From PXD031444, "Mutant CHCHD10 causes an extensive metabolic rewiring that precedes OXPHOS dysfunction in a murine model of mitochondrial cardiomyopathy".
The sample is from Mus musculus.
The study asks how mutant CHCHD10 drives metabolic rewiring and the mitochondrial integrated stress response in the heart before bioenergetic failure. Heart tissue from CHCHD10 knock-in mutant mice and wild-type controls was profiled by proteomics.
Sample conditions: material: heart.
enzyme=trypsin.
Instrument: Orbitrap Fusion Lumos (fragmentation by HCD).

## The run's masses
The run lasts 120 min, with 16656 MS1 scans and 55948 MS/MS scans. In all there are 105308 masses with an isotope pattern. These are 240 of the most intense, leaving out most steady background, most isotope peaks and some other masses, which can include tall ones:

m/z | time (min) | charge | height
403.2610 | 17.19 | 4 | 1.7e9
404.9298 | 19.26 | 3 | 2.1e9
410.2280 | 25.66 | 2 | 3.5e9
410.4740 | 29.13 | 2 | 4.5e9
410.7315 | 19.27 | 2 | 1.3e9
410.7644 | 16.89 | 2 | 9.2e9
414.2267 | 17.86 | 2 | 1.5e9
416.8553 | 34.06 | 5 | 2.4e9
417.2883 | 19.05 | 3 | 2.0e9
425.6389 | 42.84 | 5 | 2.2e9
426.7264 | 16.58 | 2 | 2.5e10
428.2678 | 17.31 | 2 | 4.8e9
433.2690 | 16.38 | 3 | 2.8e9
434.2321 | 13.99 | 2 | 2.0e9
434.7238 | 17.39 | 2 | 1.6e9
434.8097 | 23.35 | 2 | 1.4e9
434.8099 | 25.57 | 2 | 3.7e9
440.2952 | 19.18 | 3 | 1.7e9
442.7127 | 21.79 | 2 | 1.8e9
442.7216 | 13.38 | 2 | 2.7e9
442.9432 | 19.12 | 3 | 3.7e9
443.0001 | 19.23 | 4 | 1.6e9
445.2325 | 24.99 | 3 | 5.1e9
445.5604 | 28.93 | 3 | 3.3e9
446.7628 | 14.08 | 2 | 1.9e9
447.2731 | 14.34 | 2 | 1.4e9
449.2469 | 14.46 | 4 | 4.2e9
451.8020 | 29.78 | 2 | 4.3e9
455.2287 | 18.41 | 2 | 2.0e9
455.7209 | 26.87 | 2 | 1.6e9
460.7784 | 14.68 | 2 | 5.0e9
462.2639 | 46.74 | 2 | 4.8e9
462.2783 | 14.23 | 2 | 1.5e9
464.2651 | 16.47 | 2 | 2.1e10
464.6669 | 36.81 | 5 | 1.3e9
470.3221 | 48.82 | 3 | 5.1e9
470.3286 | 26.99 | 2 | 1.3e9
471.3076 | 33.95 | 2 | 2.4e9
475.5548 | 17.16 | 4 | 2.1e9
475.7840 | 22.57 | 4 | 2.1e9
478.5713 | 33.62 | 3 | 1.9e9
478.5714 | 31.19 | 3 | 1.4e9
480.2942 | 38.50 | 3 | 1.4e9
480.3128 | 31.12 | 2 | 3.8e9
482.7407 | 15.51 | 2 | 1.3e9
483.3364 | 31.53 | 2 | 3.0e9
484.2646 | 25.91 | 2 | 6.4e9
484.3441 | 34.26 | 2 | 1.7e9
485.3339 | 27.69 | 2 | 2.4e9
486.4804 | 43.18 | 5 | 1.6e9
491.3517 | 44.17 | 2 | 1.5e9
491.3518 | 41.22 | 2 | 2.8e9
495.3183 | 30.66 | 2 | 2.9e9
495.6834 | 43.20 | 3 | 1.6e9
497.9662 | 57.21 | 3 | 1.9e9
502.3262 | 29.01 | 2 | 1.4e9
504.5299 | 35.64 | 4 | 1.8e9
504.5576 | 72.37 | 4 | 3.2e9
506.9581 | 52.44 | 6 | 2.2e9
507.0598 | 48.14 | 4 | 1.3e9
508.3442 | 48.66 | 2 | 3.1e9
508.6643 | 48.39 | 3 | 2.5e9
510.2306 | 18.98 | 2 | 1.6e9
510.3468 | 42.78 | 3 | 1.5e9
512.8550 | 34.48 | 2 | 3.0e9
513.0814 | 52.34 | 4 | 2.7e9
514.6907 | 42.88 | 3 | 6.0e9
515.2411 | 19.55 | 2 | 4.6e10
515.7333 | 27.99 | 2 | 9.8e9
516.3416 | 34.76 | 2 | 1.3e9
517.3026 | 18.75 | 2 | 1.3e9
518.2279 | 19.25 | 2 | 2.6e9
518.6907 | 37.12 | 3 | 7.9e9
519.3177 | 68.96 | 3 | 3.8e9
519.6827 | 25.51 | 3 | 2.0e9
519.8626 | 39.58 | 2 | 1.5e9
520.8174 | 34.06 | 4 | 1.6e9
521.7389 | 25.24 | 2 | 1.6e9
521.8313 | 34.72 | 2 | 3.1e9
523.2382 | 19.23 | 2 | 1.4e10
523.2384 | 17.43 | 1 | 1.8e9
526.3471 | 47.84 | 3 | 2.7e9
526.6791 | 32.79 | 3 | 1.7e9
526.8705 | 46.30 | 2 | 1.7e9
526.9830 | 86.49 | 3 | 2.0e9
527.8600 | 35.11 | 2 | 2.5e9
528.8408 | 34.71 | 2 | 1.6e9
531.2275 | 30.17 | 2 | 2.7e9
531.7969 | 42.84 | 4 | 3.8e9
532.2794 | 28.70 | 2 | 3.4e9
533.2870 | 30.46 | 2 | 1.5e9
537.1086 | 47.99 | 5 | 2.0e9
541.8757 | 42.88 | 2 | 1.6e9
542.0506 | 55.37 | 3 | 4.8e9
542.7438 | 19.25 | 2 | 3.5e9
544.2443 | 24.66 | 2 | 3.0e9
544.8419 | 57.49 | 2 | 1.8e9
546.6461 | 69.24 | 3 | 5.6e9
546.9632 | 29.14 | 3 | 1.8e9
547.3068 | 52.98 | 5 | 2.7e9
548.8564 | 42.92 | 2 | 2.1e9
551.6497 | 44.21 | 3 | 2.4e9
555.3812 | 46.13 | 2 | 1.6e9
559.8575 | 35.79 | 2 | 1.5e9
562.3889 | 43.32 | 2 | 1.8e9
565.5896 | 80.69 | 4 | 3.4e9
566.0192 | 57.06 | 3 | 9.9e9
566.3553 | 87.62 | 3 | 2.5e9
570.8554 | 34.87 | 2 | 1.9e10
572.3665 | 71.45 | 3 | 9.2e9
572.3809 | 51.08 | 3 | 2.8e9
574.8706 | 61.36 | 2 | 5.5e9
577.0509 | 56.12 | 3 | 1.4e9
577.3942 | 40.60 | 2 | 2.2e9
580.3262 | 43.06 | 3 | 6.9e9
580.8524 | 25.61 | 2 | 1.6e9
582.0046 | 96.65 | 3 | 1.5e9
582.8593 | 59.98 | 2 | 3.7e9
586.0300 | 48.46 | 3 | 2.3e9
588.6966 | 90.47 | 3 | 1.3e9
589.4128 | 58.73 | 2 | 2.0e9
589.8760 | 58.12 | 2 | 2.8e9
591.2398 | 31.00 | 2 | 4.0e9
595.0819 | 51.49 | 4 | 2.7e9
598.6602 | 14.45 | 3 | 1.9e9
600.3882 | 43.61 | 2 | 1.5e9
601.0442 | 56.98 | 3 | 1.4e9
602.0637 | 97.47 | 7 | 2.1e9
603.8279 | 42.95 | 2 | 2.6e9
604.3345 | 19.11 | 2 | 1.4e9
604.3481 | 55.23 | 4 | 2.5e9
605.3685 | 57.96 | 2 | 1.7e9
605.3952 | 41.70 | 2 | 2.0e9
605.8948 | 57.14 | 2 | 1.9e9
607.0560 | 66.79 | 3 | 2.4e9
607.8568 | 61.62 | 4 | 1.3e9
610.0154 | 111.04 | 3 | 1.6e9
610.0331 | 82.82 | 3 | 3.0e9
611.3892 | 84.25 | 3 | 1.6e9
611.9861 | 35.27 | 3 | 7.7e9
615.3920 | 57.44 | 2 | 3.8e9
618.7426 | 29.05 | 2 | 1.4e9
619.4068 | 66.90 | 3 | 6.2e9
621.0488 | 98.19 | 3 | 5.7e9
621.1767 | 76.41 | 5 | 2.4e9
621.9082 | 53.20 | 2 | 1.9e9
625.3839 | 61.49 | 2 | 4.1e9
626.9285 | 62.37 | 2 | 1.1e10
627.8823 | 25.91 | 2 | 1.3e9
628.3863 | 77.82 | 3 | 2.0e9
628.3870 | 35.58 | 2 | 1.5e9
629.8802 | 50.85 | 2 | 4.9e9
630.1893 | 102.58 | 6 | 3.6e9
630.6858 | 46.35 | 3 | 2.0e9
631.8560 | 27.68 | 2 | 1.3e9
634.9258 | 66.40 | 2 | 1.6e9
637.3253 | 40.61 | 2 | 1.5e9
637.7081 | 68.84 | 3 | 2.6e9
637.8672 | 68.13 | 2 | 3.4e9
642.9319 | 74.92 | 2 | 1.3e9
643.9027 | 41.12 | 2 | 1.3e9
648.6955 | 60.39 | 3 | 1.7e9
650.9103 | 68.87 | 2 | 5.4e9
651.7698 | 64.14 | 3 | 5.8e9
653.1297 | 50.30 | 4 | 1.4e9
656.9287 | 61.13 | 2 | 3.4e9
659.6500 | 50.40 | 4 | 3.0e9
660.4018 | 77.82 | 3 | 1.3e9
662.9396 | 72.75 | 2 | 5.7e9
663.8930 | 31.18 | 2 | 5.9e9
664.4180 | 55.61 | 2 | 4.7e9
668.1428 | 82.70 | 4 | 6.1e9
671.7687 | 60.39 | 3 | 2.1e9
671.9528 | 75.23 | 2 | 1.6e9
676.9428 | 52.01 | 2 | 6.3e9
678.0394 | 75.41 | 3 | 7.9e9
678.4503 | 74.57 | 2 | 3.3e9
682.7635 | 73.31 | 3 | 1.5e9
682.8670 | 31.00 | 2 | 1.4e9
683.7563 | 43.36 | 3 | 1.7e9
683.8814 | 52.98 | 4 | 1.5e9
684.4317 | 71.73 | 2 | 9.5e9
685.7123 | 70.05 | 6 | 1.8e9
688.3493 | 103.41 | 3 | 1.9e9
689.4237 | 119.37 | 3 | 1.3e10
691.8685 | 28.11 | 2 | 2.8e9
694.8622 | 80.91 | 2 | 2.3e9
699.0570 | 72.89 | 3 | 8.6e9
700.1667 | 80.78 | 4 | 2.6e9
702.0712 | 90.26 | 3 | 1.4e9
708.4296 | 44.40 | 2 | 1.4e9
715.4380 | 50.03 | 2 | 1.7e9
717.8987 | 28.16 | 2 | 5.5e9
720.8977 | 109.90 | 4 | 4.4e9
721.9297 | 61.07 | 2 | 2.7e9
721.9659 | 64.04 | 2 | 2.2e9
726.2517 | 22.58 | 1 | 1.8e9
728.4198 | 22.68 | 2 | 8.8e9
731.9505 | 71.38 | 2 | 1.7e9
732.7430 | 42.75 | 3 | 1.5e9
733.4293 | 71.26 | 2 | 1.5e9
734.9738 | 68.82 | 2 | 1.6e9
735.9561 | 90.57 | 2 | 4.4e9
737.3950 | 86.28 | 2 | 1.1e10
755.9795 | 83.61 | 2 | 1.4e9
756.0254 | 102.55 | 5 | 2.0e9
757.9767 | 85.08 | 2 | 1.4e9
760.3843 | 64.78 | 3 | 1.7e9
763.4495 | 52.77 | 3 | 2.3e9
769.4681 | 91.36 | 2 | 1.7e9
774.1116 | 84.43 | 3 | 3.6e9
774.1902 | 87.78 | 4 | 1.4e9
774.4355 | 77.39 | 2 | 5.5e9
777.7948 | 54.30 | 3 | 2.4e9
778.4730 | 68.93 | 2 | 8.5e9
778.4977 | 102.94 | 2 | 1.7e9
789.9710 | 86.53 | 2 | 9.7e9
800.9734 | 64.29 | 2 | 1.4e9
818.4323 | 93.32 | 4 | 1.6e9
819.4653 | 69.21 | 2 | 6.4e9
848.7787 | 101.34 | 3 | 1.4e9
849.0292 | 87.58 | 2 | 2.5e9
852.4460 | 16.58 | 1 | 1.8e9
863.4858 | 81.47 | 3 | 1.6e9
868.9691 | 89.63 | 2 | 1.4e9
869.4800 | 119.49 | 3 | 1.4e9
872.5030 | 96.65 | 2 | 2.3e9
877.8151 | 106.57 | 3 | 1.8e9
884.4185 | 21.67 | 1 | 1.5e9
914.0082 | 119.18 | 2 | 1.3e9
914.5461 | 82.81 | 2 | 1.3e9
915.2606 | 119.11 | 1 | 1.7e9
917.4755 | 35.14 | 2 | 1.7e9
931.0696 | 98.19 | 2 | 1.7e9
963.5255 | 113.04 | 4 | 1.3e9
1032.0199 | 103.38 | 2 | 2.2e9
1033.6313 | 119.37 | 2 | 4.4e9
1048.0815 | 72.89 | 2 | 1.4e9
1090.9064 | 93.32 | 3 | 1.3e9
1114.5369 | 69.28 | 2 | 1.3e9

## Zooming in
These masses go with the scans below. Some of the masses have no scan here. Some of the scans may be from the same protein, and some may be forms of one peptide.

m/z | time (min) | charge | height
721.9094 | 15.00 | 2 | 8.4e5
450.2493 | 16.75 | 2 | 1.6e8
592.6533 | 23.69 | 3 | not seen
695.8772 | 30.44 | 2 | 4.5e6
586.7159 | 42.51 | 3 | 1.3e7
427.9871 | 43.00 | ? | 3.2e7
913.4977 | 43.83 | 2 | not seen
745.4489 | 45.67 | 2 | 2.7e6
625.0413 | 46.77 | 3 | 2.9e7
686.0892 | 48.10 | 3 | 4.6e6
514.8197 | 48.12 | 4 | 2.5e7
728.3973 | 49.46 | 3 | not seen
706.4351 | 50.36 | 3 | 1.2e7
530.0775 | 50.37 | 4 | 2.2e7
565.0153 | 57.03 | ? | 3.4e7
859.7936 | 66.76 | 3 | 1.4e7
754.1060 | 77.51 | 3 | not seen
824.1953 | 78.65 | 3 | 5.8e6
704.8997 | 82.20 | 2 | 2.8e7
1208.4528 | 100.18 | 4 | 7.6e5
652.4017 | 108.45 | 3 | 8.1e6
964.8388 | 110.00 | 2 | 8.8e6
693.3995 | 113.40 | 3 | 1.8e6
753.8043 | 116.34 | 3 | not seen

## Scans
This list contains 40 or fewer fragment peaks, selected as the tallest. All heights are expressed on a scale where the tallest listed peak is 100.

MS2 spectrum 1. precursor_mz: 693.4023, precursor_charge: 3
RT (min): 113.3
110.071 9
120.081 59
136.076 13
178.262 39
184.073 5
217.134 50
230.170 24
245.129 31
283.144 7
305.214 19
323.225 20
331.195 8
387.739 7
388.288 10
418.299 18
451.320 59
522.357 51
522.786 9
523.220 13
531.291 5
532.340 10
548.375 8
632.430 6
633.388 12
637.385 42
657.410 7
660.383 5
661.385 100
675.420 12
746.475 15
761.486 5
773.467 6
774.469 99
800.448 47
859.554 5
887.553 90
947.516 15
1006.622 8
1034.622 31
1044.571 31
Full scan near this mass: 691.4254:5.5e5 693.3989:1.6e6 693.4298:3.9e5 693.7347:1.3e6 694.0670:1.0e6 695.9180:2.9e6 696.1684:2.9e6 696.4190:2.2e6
Top hit: [TMTpro]-LNEILFPFYDAK[TMTpro], probability 99%
From: 1-phosphatidylinositol 4,5-bisphosphate phosphodiesterase (Plcb4, Q91UZ1)
Peak identities: y_1 (451.32), y_2 (522.36), y_3 (637.39), y_4 (800.45), y_5 (947.52), y_6 (1044.57), y_6^2 (522.79), b_1 (418.30), b_2 (532.34), b_3 (661.39), b_4 (774.47), b_5 (887.55), b_6 (1034.62), a_3 (633.39), a_4 (746.48), a_5 (859.55), a_6 (1006.62), FP-CO internal (217.13), FP internal (245.13), PFYD internal (523.22), Imm-F (120.08), Imm-Y (136.08), whole tag (305.21)

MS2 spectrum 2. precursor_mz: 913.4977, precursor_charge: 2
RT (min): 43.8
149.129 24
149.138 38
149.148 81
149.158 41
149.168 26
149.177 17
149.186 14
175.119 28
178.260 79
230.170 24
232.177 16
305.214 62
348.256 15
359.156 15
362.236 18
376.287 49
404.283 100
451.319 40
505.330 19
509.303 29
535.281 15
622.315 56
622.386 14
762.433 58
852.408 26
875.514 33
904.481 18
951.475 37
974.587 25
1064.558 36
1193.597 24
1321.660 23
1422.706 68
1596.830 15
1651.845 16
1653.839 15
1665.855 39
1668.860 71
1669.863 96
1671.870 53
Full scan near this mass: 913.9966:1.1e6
Top hit: [TMTpro]-VTQEIVTESSVSSR, probability 99%
From: Desmoglein-2 (Dsg2, O55111)
Peak identities: y_1 (175.12), y_5 (535.28), y_6 (622.32), y_8 (852.41), y_9 (951.48), y_10 (1064.56), y_11 (1193.60), y_12 (1321.66), y_13 (1422.71), b_1 (404.28), b_2 (505.33), b_4 (762.43), b_5 (875.51), b_6 (974.59), a_1 (376.29), precursor-H2O^2 (904.48), TQE internal (359.16), whole tag (305.21)

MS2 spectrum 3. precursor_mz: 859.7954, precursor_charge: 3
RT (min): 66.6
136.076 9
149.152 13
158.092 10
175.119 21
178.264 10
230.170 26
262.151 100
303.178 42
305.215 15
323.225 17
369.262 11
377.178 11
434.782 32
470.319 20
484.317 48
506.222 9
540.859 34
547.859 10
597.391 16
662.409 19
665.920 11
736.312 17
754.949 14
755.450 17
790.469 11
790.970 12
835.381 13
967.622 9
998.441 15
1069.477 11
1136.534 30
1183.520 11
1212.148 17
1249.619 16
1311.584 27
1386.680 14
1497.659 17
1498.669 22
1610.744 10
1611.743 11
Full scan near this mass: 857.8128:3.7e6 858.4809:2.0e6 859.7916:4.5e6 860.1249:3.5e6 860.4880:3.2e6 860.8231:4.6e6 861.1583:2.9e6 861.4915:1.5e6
Top hit: [TMTpro]-K[TMTpro]MVIWGANAYVTEEDSR, probability 99%
From: Serine hydrolase BPHL (Bphl, Q8R164)
Peak identities: y_1 (175.12), y_2 (262.15), y_3 (377.18), y_4 (506.22), y_6 (736.31), y_7 (835.38), y_8 (998.44), y_9 (1069.48), y_10 (1183.52), y_12 (1311.58), y_13 (1497.66), y_14 (1610.74), b_1^2 (369.26), b_2^2 (434.78), b_3 (967.62), b_3^2 (484.32), b_4^2 (540.86), b_6^2 (662.41), b_8^2 (754.95), b_9^2 (790.47), y_1-NH3 (158.09), Imm-Y (136.08), whole tag (305.22), b_8^2 iso1 (755.45), b_9^2 iso1 (790.97), y_13 iso1 (1498.67), y_14 iso1 (1611.74)

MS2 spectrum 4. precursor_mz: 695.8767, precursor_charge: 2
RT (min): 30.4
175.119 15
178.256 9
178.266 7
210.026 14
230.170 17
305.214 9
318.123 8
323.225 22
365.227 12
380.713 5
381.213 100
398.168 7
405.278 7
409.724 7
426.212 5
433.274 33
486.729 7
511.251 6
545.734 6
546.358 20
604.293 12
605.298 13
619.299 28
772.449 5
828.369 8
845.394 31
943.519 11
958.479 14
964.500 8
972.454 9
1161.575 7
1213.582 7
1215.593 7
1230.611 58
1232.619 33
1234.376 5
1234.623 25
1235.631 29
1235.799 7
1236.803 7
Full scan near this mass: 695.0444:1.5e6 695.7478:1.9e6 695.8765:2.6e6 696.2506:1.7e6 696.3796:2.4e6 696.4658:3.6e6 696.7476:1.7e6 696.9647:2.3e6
Top hit: [TMTpro]-QLPEGNIC[Carbamidomethyl]R, probability 99%
From: Serine hydrolase BPHL (Bphl, Q8R164)
Peak identities: y_1 (175.12), y_5 (619.30), y_7 (845.39), y_8 (958.48), b_1 (433.27), b_2 (546.36), b_4 (772.45), b_6 (943.52), y_2-NH3 (318.12), y_7-NH3 (828.37), a_1 (405.28), PEGN internal (398.17), PEGNI internal (511.25), whole tag (305.21)

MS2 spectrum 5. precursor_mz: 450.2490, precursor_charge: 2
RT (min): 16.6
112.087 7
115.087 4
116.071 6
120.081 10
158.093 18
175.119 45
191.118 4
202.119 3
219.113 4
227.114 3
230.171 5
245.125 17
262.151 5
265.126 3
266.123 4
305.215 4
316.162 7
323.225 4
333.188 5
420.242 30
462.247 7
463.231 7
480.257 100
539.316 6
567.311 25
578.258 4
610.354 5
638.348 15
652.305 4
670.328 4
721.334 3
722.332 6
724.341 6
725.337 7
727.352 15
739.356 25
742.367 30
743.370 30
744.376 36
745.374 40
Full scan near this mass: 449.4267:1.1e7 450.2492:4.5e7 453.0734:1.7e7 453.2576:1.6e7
Top hit: unknown

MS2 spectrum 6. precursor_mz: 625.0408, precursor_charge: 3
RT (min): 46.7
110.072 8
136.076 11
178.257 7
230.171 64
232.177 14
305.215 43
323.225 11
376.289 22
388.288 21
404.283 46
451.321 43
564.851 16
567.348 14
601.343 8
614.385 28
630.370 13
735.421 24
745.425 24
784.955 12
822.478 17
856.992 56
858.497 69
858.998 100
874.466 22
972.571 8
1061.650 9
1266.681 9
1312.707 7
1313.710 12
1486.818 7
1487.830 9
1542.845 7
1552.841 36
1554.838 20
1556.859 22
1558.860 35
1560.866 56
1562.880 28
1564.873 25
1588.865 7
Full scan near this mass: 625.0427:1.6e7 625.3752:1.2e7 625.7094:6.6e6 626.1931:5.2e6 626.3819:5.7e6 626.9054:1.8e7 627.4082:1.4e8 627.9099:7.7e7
Top hit: [TMTpro]-VYK[TMTpro]EMYK[TMTpro], probability 99%
From: Annexin A2 (Anxa2, P07356)
Peak identities: y_1 (451.32), y_2 (614.39), y_3 (745.43), y_4 (874.47), y_6^2 (735.42), b_1 (404.28), b_2 (567.35), b_4^2 (564.85), b_5^2 (630.37), a_1 (376.29), Imm-Y (136.08), whole tag (305.22)

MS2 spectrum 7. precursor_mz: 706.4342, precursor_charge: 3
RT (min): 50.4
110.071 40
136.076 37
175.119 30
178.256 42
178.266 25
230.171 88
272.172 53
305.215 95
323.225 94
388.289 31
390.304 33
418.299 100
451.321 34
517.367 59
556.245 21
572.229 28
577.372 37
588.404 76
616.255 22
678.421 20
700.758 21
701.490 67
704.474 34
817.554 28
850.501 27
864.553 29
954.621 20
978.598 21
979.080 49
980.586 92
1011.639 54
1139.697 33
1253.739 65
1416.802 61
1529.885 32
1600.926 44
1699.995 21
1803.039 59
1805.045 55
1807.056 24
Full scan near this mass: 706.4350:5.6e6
Top hit: [TMTpro]-LVALYNQGHIK[TMTpro]PR, probability 99%
From: Synaptic vesicle membrane protein VAT-1 homolog (Vat1, Q62465)
Peak identities: y_1 (175.12), y_2 (272.17), y_3 (704.47), y_4 (817.55), y_5 (954.62), y_6 (1011.64), y_7 (1139.70), y_8 (1253.74), y_9 (1416.80), y_10 (1529.89), y_11 (1600.93), y_12 (1700.00), y_12^2 (850.50), b_1 (418.30), b_2 (517.37), b_3 (588.40), b_4 (701.49), b_5 (864.55), b_6 (978.60), a_1 (390.30), precursor-NH3^3 (700.76), Imm-H (110.07), Imm-Y (136.08), whole tag (305.22)

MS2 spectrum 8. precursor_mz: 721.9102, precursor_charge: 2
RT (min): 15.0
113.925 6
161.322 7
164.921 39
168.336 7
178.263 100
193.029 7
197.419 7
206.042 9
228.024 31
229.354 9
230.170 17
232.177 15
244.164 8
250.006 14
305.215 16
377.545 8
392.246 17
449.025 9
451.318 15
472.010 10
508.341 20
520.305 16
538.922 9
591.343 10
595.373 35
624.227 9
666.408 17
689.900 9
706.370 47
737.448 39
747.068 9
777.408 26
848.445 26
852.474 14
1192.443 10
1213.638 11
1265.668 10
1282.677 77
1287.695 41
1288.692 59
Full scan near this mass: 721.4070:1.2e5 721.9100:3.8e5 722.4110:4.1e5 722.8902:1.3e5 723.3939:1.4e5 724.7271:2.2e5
Top hit: [TMTpro]-SQEAGASGK[TMTpro], probability 70%; alternatively [TMTpro]-SQAEGASGK[TMTpro], probability 20%; alternatively [TMTpro]-SQEGAASGK[TMTpro], probability 5%
Two adjacent residues could be the other way round.
From: Isoform 2 of Centrosomal protein of 170 kDa (Cep170, Q6A065-2), if the peptide is right
Peak identities, assuming the first: y_1 (451.32), y_2 (508.34), y_3 (595.37), y_4 (666.41), b_1 (392.25), b_2 (520.31), b_5 (777.41), b_6 (848.45), whole tag (305.22)

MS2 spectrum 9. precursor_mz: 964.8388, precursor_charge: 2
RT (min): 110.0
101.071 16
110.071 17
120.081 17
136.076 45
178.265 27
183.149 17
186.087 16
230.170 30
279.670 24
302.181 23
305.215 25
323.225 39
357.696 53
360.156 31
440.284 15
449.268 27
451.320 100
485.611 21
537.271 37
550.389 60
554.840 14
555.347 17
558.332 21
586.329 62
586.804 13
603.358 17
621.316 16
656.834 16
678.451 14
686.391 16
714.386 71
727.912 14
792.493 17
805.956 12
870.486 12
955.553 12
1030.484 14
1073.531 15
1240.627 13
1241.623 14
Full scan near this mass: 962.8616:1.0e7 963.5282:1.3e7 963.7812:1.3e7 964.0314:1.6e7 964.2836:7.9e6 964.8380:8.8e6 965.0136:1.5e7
Top hit: unknown

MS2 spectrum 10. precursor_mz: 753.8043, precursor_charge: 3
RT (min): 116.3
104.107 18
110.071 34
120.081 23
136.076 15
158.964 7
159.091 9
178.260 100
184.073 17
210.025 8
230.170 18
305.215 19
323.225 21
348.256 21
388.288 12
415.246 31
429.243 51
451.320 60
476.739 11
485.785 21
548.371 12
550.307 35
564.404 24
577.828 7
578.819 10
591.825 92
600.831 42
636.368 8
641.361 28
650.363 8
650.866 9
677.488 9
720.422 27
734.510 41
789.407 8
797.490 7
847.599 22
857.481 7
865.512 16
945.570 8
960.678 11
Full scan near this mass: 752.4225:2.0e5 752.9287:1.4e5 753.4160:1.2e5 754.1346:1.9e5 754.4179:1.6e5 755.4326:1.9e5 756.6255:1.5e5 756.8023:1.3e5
Top hit: [TMTpro]-SALSGHLETVILGLLK[TMTpro], probability 99%
From: Annexin A2 (Anxa2, P07356)
Peak identities: y_1 (451.32), y_2 (564.40), y_3 (677.49), y_4 (734.51), y_5 (847.60), y_6 (960.68), b_5 (720.42), b_6 (857.48), b_6^2 (429.24), b_7^2 (485.79), b_8^2 (550.31), b_9^2 (600.83), b_10^2 (650.36), b_9-H2O^2 (591.83), b_10-H2O^2 (641.36), a_3 (548.37), Imm-H (110.07), whole tag (305.22), b_10^2 iso1 (650.87)

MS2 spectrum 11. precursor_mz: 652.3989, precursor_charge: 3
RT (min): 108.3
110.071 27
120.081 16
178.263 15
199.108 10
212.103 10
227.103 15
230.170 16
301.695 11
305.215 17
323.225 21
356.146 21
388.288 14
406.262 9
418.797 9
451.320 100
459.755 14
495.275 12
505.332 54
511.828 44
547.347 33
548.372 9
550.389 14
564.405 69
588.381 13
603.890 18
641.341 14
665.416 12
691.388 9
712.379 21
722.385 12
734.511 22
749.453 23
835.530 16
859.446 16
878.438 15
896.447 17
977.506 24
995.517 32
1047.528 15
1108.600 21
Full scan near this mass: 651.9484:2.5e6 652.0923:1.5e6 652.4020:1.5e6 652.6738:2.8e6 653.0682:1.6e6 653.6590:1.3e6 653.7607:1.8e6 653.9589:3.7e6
Compared with scan 10, this peptide measures about 304.22 Da lighter. The peaks in common include that scan's y_1, y_2 and y_4.
Top hit: SALSGHLETVILGLLK[TMTpro], probability 90%
From: Annexin A2 (Anxa2, P07356)
Peak identities: y_1 (451.32), y_2 (564.41), y_4 (734.51), b_9 (896.45), b_10 (995.52), b_11 (1108.60), b_9-H2O (878.44), b_10-H2O (977.51), Imm-H (110.07), whole tag (305.22)

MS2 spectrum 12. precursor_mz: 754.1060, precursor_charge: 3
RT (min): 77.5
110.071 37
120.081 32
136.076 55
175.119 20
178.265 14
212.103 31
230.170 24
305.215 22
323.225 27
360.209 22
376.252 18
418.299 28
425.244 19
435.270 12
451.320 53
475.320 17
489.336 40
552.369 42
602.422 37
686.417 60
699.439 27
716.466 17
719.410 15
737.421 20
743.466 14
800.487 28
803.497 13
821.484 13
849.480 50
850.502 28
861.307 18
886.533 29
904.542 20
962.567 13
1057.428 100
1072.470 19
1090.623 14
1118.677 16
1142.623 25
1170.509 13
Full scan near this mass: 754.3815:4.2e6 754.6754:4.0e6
Top hit: [TMTpro]-AIINSTITPNMTFTK[TMTpro], probability 90%
From: Homer protein homolog 1 (Homer1, Q9Z2Y3)
Peak identities: y_1 (451.32), y_2 (552.37), y_3 (699.44), y_4 (800.49), y_7 (1142.62), b_1 (376.25), b_2 (489.34), b_3 (602.42), b_4 (716.47), b_5 (803.50), b_6 (904.54), b_8 (1118.68), b_6-H2O (886.53), Imm-F (120.08), whole tag (305.22)

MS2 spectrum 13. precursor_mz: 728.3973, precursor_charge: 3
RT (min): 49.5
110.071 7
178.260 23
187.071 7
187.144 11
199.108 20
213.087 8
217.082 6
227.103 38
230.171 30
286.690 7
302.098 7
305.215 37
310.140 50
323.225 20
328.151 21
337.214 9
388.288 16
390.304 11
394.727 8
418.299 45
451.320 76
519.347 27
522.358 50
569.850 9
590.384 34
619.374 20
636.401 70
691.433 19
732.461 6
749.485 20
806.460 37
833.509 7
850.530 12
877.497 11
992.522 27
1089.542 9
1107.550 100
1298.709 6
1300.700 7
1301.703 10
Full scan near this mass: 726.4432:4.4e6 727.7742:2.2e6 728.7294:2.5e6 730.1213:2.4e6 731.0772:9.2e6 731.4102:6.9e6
Top hit: [TMTpro]-ITATDADDPETLNAK[TMTpro], probability 99%
From: Desmoglein-2 (Dsg2, O55111)
Peak identities: y_1 (451.32), y_2 (522.36), y_3 (636.40), y_4 (749.49), y_5 (850.53), b_1 (418.30), b_2 (519.35), b_3 (590.38), b_4 (691.43), b_5 (806.46), b_6 (877.50), b_7 (992.52), b_8 (1107.55), y_3-NH3 (619.37), y_4-NH3 (732.46), y_5-NH3 (833.51), b_8-H2O (1089.54), a_1 (390.30), DA internal (187.07), PE-CO internal (199.11), DP internal (213.09), TD internal (217.08), PE internal (227.10), DAD internal (302.10), PET-H2O internal (310.14), PET internal (328.15), whole tag (305.22)

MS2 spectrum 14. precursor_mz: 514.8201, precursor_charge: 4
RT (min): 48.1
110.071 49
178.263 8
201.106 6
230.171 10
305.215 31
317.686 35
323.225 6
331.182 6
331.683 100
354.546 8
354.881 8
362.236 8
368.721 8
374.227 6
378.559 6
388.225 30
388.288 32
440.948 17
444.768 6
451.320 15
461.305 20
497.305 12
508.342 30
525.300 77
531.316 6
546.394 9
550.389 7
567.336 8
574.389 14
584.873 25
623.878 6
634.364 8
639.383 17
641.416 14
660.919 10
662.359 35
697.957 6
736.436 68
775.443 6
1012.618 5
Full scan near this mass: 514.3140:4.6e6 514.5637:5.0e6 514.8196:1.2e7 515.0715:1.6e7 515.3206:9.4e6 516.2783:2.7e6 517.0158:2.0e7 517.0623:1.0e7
Top hit: [TMTpro]-GYHLLK[TMTpro]PMGK[TMTpro], probability 99%
From: Synaptic vesicle membrane protein VAT-1 homolog (Vat1, Q62465)
Peak identities: y_1 (451.32), y_2 (508.34), y_3 (639.38), y_4 (736.44), y_4^2 (368.72), y_5^2 (584.87), y_6^2 (641.42), y_7^2 (697.96), b_1 (362.24), b_2 (525.30), b_3 (662.36), b_3^2 (331.68), b_4 (775.44), b_4^2 (388.23), b_5^2 (444.77), b_6^2 (660.92), b_6^3 (440.95), a_2 (497.31), a_3 (634.36), LK[TMTpro] internal (546.39), Imm-H (110.07), whole tag (305.22)

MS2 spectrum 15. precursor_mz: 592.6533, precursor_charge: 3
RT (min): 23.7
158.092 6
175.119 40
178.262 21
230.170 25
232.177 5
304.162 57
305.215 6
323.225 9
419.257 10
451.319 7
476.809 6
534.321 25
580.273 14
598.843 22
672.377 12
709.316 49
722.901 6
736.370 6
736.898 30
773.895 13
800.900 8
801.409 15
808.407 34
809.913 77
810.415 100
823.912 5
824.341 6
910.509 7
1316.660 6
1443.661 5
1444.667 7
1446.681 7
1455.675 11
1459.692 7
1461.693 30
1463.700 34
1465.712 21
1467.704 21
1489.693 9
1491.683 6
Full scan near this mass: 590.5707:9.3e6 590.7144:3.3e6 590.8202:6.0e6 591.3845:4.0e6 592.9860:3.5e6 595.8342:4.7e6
Top hit: [TMTpro]-NTK[TMTpro]DEFEER, probability 99%
From: Eukaryotic translation initiation factor 5B (Eif5b, Q05D44)
Peak identities: y_1 (175.12), y_2 (304.16), y_4 (580.27), y_5 (709.32), y_6 (824.34), b_1 (419.26), b_3^2 (476.81), b_4^2 (534.32), b_5^2 (598.84), b_6^2 (672.38), b_7^2 (736.90), y_1-NH3 (158.09), whole tag (305.22)

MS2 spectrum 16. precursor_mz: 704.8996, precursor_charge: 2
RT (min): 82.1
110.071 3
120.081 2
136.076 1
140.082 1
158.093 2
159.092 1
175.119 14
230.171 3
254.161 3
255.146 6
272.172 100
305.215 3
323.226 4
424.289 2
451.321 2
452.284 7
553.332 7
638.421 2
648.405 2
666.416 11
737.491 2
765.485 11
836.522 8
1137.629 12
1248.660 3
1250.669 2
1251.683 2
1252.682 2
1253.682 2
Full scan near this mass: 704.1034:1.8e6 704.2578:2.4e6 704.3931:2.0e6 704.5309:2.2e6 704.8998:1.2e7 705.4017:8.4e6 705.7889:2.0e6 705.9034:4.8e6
Top hit: [TMTpro]-FTLVAWDPR, probability 99%
From: Serine hydrolase BPHL (Bphl, Q8R164)
Peak identities: y_1 (175.12), y_2 (272.17), b_1 (452.28), b_2 (553.33), b_3 (666.42), b_4 (765.49), b_5 (836.52), b_7 (1137.63), y_1-NH3 (158.09), y_2-H2O (254.16), y_2-NH3 (255.15), b_3-H2O (648.41), a_1 (424.29), a_3 (638.42), a_4 (737.49), Imm-F (120.08), Imm-W (159.09), whole tag (305.22)

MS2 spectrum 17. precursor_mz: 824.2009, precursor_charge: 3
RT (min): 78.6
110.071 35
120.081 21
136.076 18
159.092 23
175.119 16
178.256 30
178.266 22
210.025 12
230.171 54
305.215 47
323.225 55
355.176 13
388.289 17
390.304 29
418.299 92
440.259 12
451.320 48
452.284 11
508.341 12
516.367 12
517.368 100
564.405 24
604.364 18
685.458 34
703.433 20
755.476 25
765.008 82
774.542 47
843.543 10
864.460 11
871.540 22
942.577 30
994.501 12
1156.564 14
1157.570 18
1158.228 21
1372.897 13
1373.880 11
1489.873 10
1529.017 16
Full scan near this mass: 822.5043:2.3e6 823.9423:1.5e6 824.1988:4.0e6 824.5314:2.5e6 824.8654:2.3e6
Top hit: [TMTpro]-IVPAWAPPK[TMTpro]QPILK[TMTpro], probability 99%
From: Large ribosomal subunit protein mL45 (Mrpl45, Q9D0Q7)
Peak identities: y_1 (451.32), y_2 (564.41), y_4 (774.54), y_8 (1529.02), y_8^2 (765.01), b_1 (418.30), b_2 (517.37), b_4 (685.46), b_5 (871.54), b_6 (942.58), a_1 (390.30), a_5 (843.54), PAW internal (355.18), QPIL internal (452.28), PPK[TMTpro]Q internal (755.48), Imm-W (159.09), whole tag (305.22)
Probable second peptide in the scan: [TMTpro]-LADVLEETHYENGEYIIR [z=3] - y_1 (175.12), b_3 (604.36), b_4 (703.43), y_7 (864.46), y_9 (1156.56)

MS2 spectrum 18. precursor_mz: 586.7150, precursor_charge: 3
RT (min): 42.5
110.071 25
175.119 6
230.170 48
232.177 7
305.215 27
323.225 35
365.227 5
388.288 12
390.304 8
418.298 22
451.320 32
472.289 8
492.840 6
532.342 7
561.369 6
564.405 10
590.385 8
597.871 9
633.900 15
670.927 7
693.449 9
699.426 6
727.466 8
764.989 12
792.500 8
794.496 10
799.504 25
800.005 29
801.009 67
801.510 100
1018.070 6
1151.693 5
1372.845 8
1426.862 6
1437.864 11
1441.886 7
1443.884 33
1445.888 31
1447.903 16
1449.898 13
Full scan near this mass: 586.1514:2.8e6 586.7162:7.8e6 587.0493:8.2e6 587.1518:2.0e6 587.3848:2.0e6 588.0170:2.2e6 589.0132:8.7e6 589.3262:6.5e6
Top hit: [TMTpro]-LNK[TMTpro]TELK[TMTpro], probability 99%
From: Protein S100-A4 (S100a4, P07091)
Peak identities: y_1 (451.32), y_2 (564.41), y_3 (693.45), y_4 (794.50), y_6^2 (670.93), b_1 (418.30), b_2 (532.34), b_5^2 (597.87), a_1 (390.30), whole tag (305.22)

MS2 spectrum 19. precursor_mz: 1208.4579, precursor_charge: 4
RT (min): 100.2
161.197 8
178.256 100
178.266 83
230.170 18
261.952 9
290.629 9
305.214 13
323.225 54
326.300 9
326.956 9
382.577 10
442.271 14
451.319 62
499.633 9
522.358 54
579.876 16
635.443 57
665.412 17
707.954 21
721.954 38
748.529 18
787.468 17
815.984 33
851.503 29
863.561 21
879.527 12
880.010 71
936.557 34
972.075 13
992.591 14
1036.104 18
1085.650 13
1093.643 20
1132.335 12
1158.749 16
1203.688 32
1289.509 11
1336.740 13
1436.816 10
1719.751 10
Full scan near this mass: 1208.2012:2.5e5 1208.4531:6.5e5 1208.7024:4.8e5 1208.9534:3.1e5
Top hit: no peptide assigned

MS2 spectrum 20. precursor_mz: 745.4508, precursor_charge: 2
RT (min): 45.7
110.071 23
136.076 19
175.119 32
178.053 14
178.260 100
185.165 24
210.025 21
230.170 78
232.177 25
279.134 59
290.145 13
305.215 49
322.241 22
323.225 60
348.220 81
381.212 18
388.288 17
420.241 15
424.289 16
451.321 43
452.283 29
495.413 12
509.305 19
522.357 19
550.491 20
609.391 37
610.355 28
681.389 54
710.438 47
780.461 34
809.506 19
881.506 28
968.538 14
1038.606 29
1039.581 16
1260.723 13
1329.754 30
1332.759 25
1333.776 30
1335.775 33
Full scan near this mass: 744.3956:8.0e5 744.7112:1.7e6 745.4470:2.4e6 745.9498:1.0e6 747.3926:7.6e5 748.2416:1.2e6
Top hit: [TMTpro]-FGTAVTSAK[TMTpro], probability 99%
From: Serine hydrolase BPHL (Bphl, Q8R164)
Peak identities: y_1 (451.32), y_2 (522.36), y_3 (609.39), y_4 (710.44), y_5 (809.51), y_8 (1038.61), b_1 (452.28), b_2 (509.31), b_3 (610.36), b_4 (681.39), b_5 (780.46), b_6 (881.51), b_7 (968.54), b_8 (1039.58), a_1 (424.29), whole tag (305.22)

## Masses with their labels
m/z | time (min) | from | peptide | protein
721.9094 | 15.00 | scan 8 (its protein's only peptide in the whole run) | [TMTpro]-SQEAGASGK[TMTpro] (uncertain) | Cep170, if the peptide is right (rests on one peptide)
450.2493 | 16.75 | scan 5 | unlabelled | -
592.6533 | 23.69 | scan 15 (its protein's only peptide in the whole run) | [TMTpro]-NTK[TMTpro]DEFEER | Eif5b (rests on one peptide)
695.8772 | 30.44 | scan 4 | [TMTpro]-QLPEGNIC[Carbamidomethyl]R | Bphl
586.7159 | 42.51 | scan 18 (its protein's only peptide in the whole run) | [TMTpro]-LNK[TMTpro]TELK[TMTpro] | S100a4 (rests on one peptide)
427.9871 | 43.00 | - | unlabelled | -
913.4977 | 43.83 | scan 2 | [TMTpro]-VTQEIVTESSVSSR | Dsg2
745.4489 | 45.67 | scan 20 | [TMTpro]-FGTAVTSAK[TMTpro] | Bphl
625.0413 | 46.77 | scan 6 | [TMTpro]-VYK[TMTpro]EMYK[TMTpro] | Anxa2
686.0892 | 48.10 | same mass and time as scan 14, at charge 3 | [TMTpro]-GYHLLK[TMTpro]PMGK[TMTpro] | Vat1
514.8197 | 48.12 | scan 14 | [TMTpro]-GYHLLK[TMTpro]PMGK[TMTpro] | Vat1
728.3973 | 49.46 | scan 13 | [TMTpro]-ITATDADDPETLNAK[TMTpro] | Dsg2
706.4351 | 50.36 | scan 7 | [TMTpro]-LVALYNQGHIK[TMTpro]PR | Vat1
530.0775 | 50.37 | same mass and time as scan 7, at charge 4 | [TMTpro]-LVALYNQGHIK[TMTpro]PR | Vat1
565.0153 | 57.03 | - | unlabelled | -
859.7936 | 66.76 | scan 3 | [TMTpro]-K[TMTpro]MVIWGANAYVTEEDSR | Bphl
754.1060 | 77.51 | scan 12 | [TMTpro]-AIINSTITPNMTFTK[TMTpro] | Homer1
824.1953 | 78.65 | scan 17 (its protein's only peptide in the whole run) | [TMTpro]-IVPAWAPPK[TMTpro]QPILK[TMTpro] | Mrpl45 (rests on one peptide)
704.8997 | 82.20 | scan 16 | [TMTpro]-FTLVAWDPR | Bphl
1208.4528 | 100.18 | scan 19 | unlabelled | -
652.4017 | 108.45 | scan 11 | SALSGHLETVILGLLK[TMTpro] | Anxa2
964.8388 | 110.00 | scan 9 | unlabelled | -
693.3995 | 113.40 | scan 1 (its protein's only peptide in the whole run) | [TMTpro]-LNEILFPFYDAK[TMTpro] | Plcb4 (rests on one peptide)
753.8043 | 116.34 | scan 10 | [TMTpro]-SALSGHLETVILGLLK[TMTpro] | Anxa2

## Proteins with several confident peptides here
- Scans 2 and 13: 2 peptides of Desmoglein-2 (Dsg2, O55111). These scans cover residues 186-200 and 906-919 of its 1122 residues.
- Scans 3, 4, 16 and 20: 4 peptides of Serine hydrolase BPHL (Bphl, Q8R164). These scans cover residues 35-43, 89-97, 158-174 and 218-226 of its 291 residues.
- Scans 6, 10 and 11: 2 peptides of Annexin A2 (Anxa2, P07356). These scans cover residues 89-104 and 146-152 of its 339 residues.
- Scans 7 and 14: 2 peptides of Synaptic vesicle membrane protein VAT-1 homolog (Vat1, Q62465). These scans cover residues 285-294 and 358-370 of its 406 residues.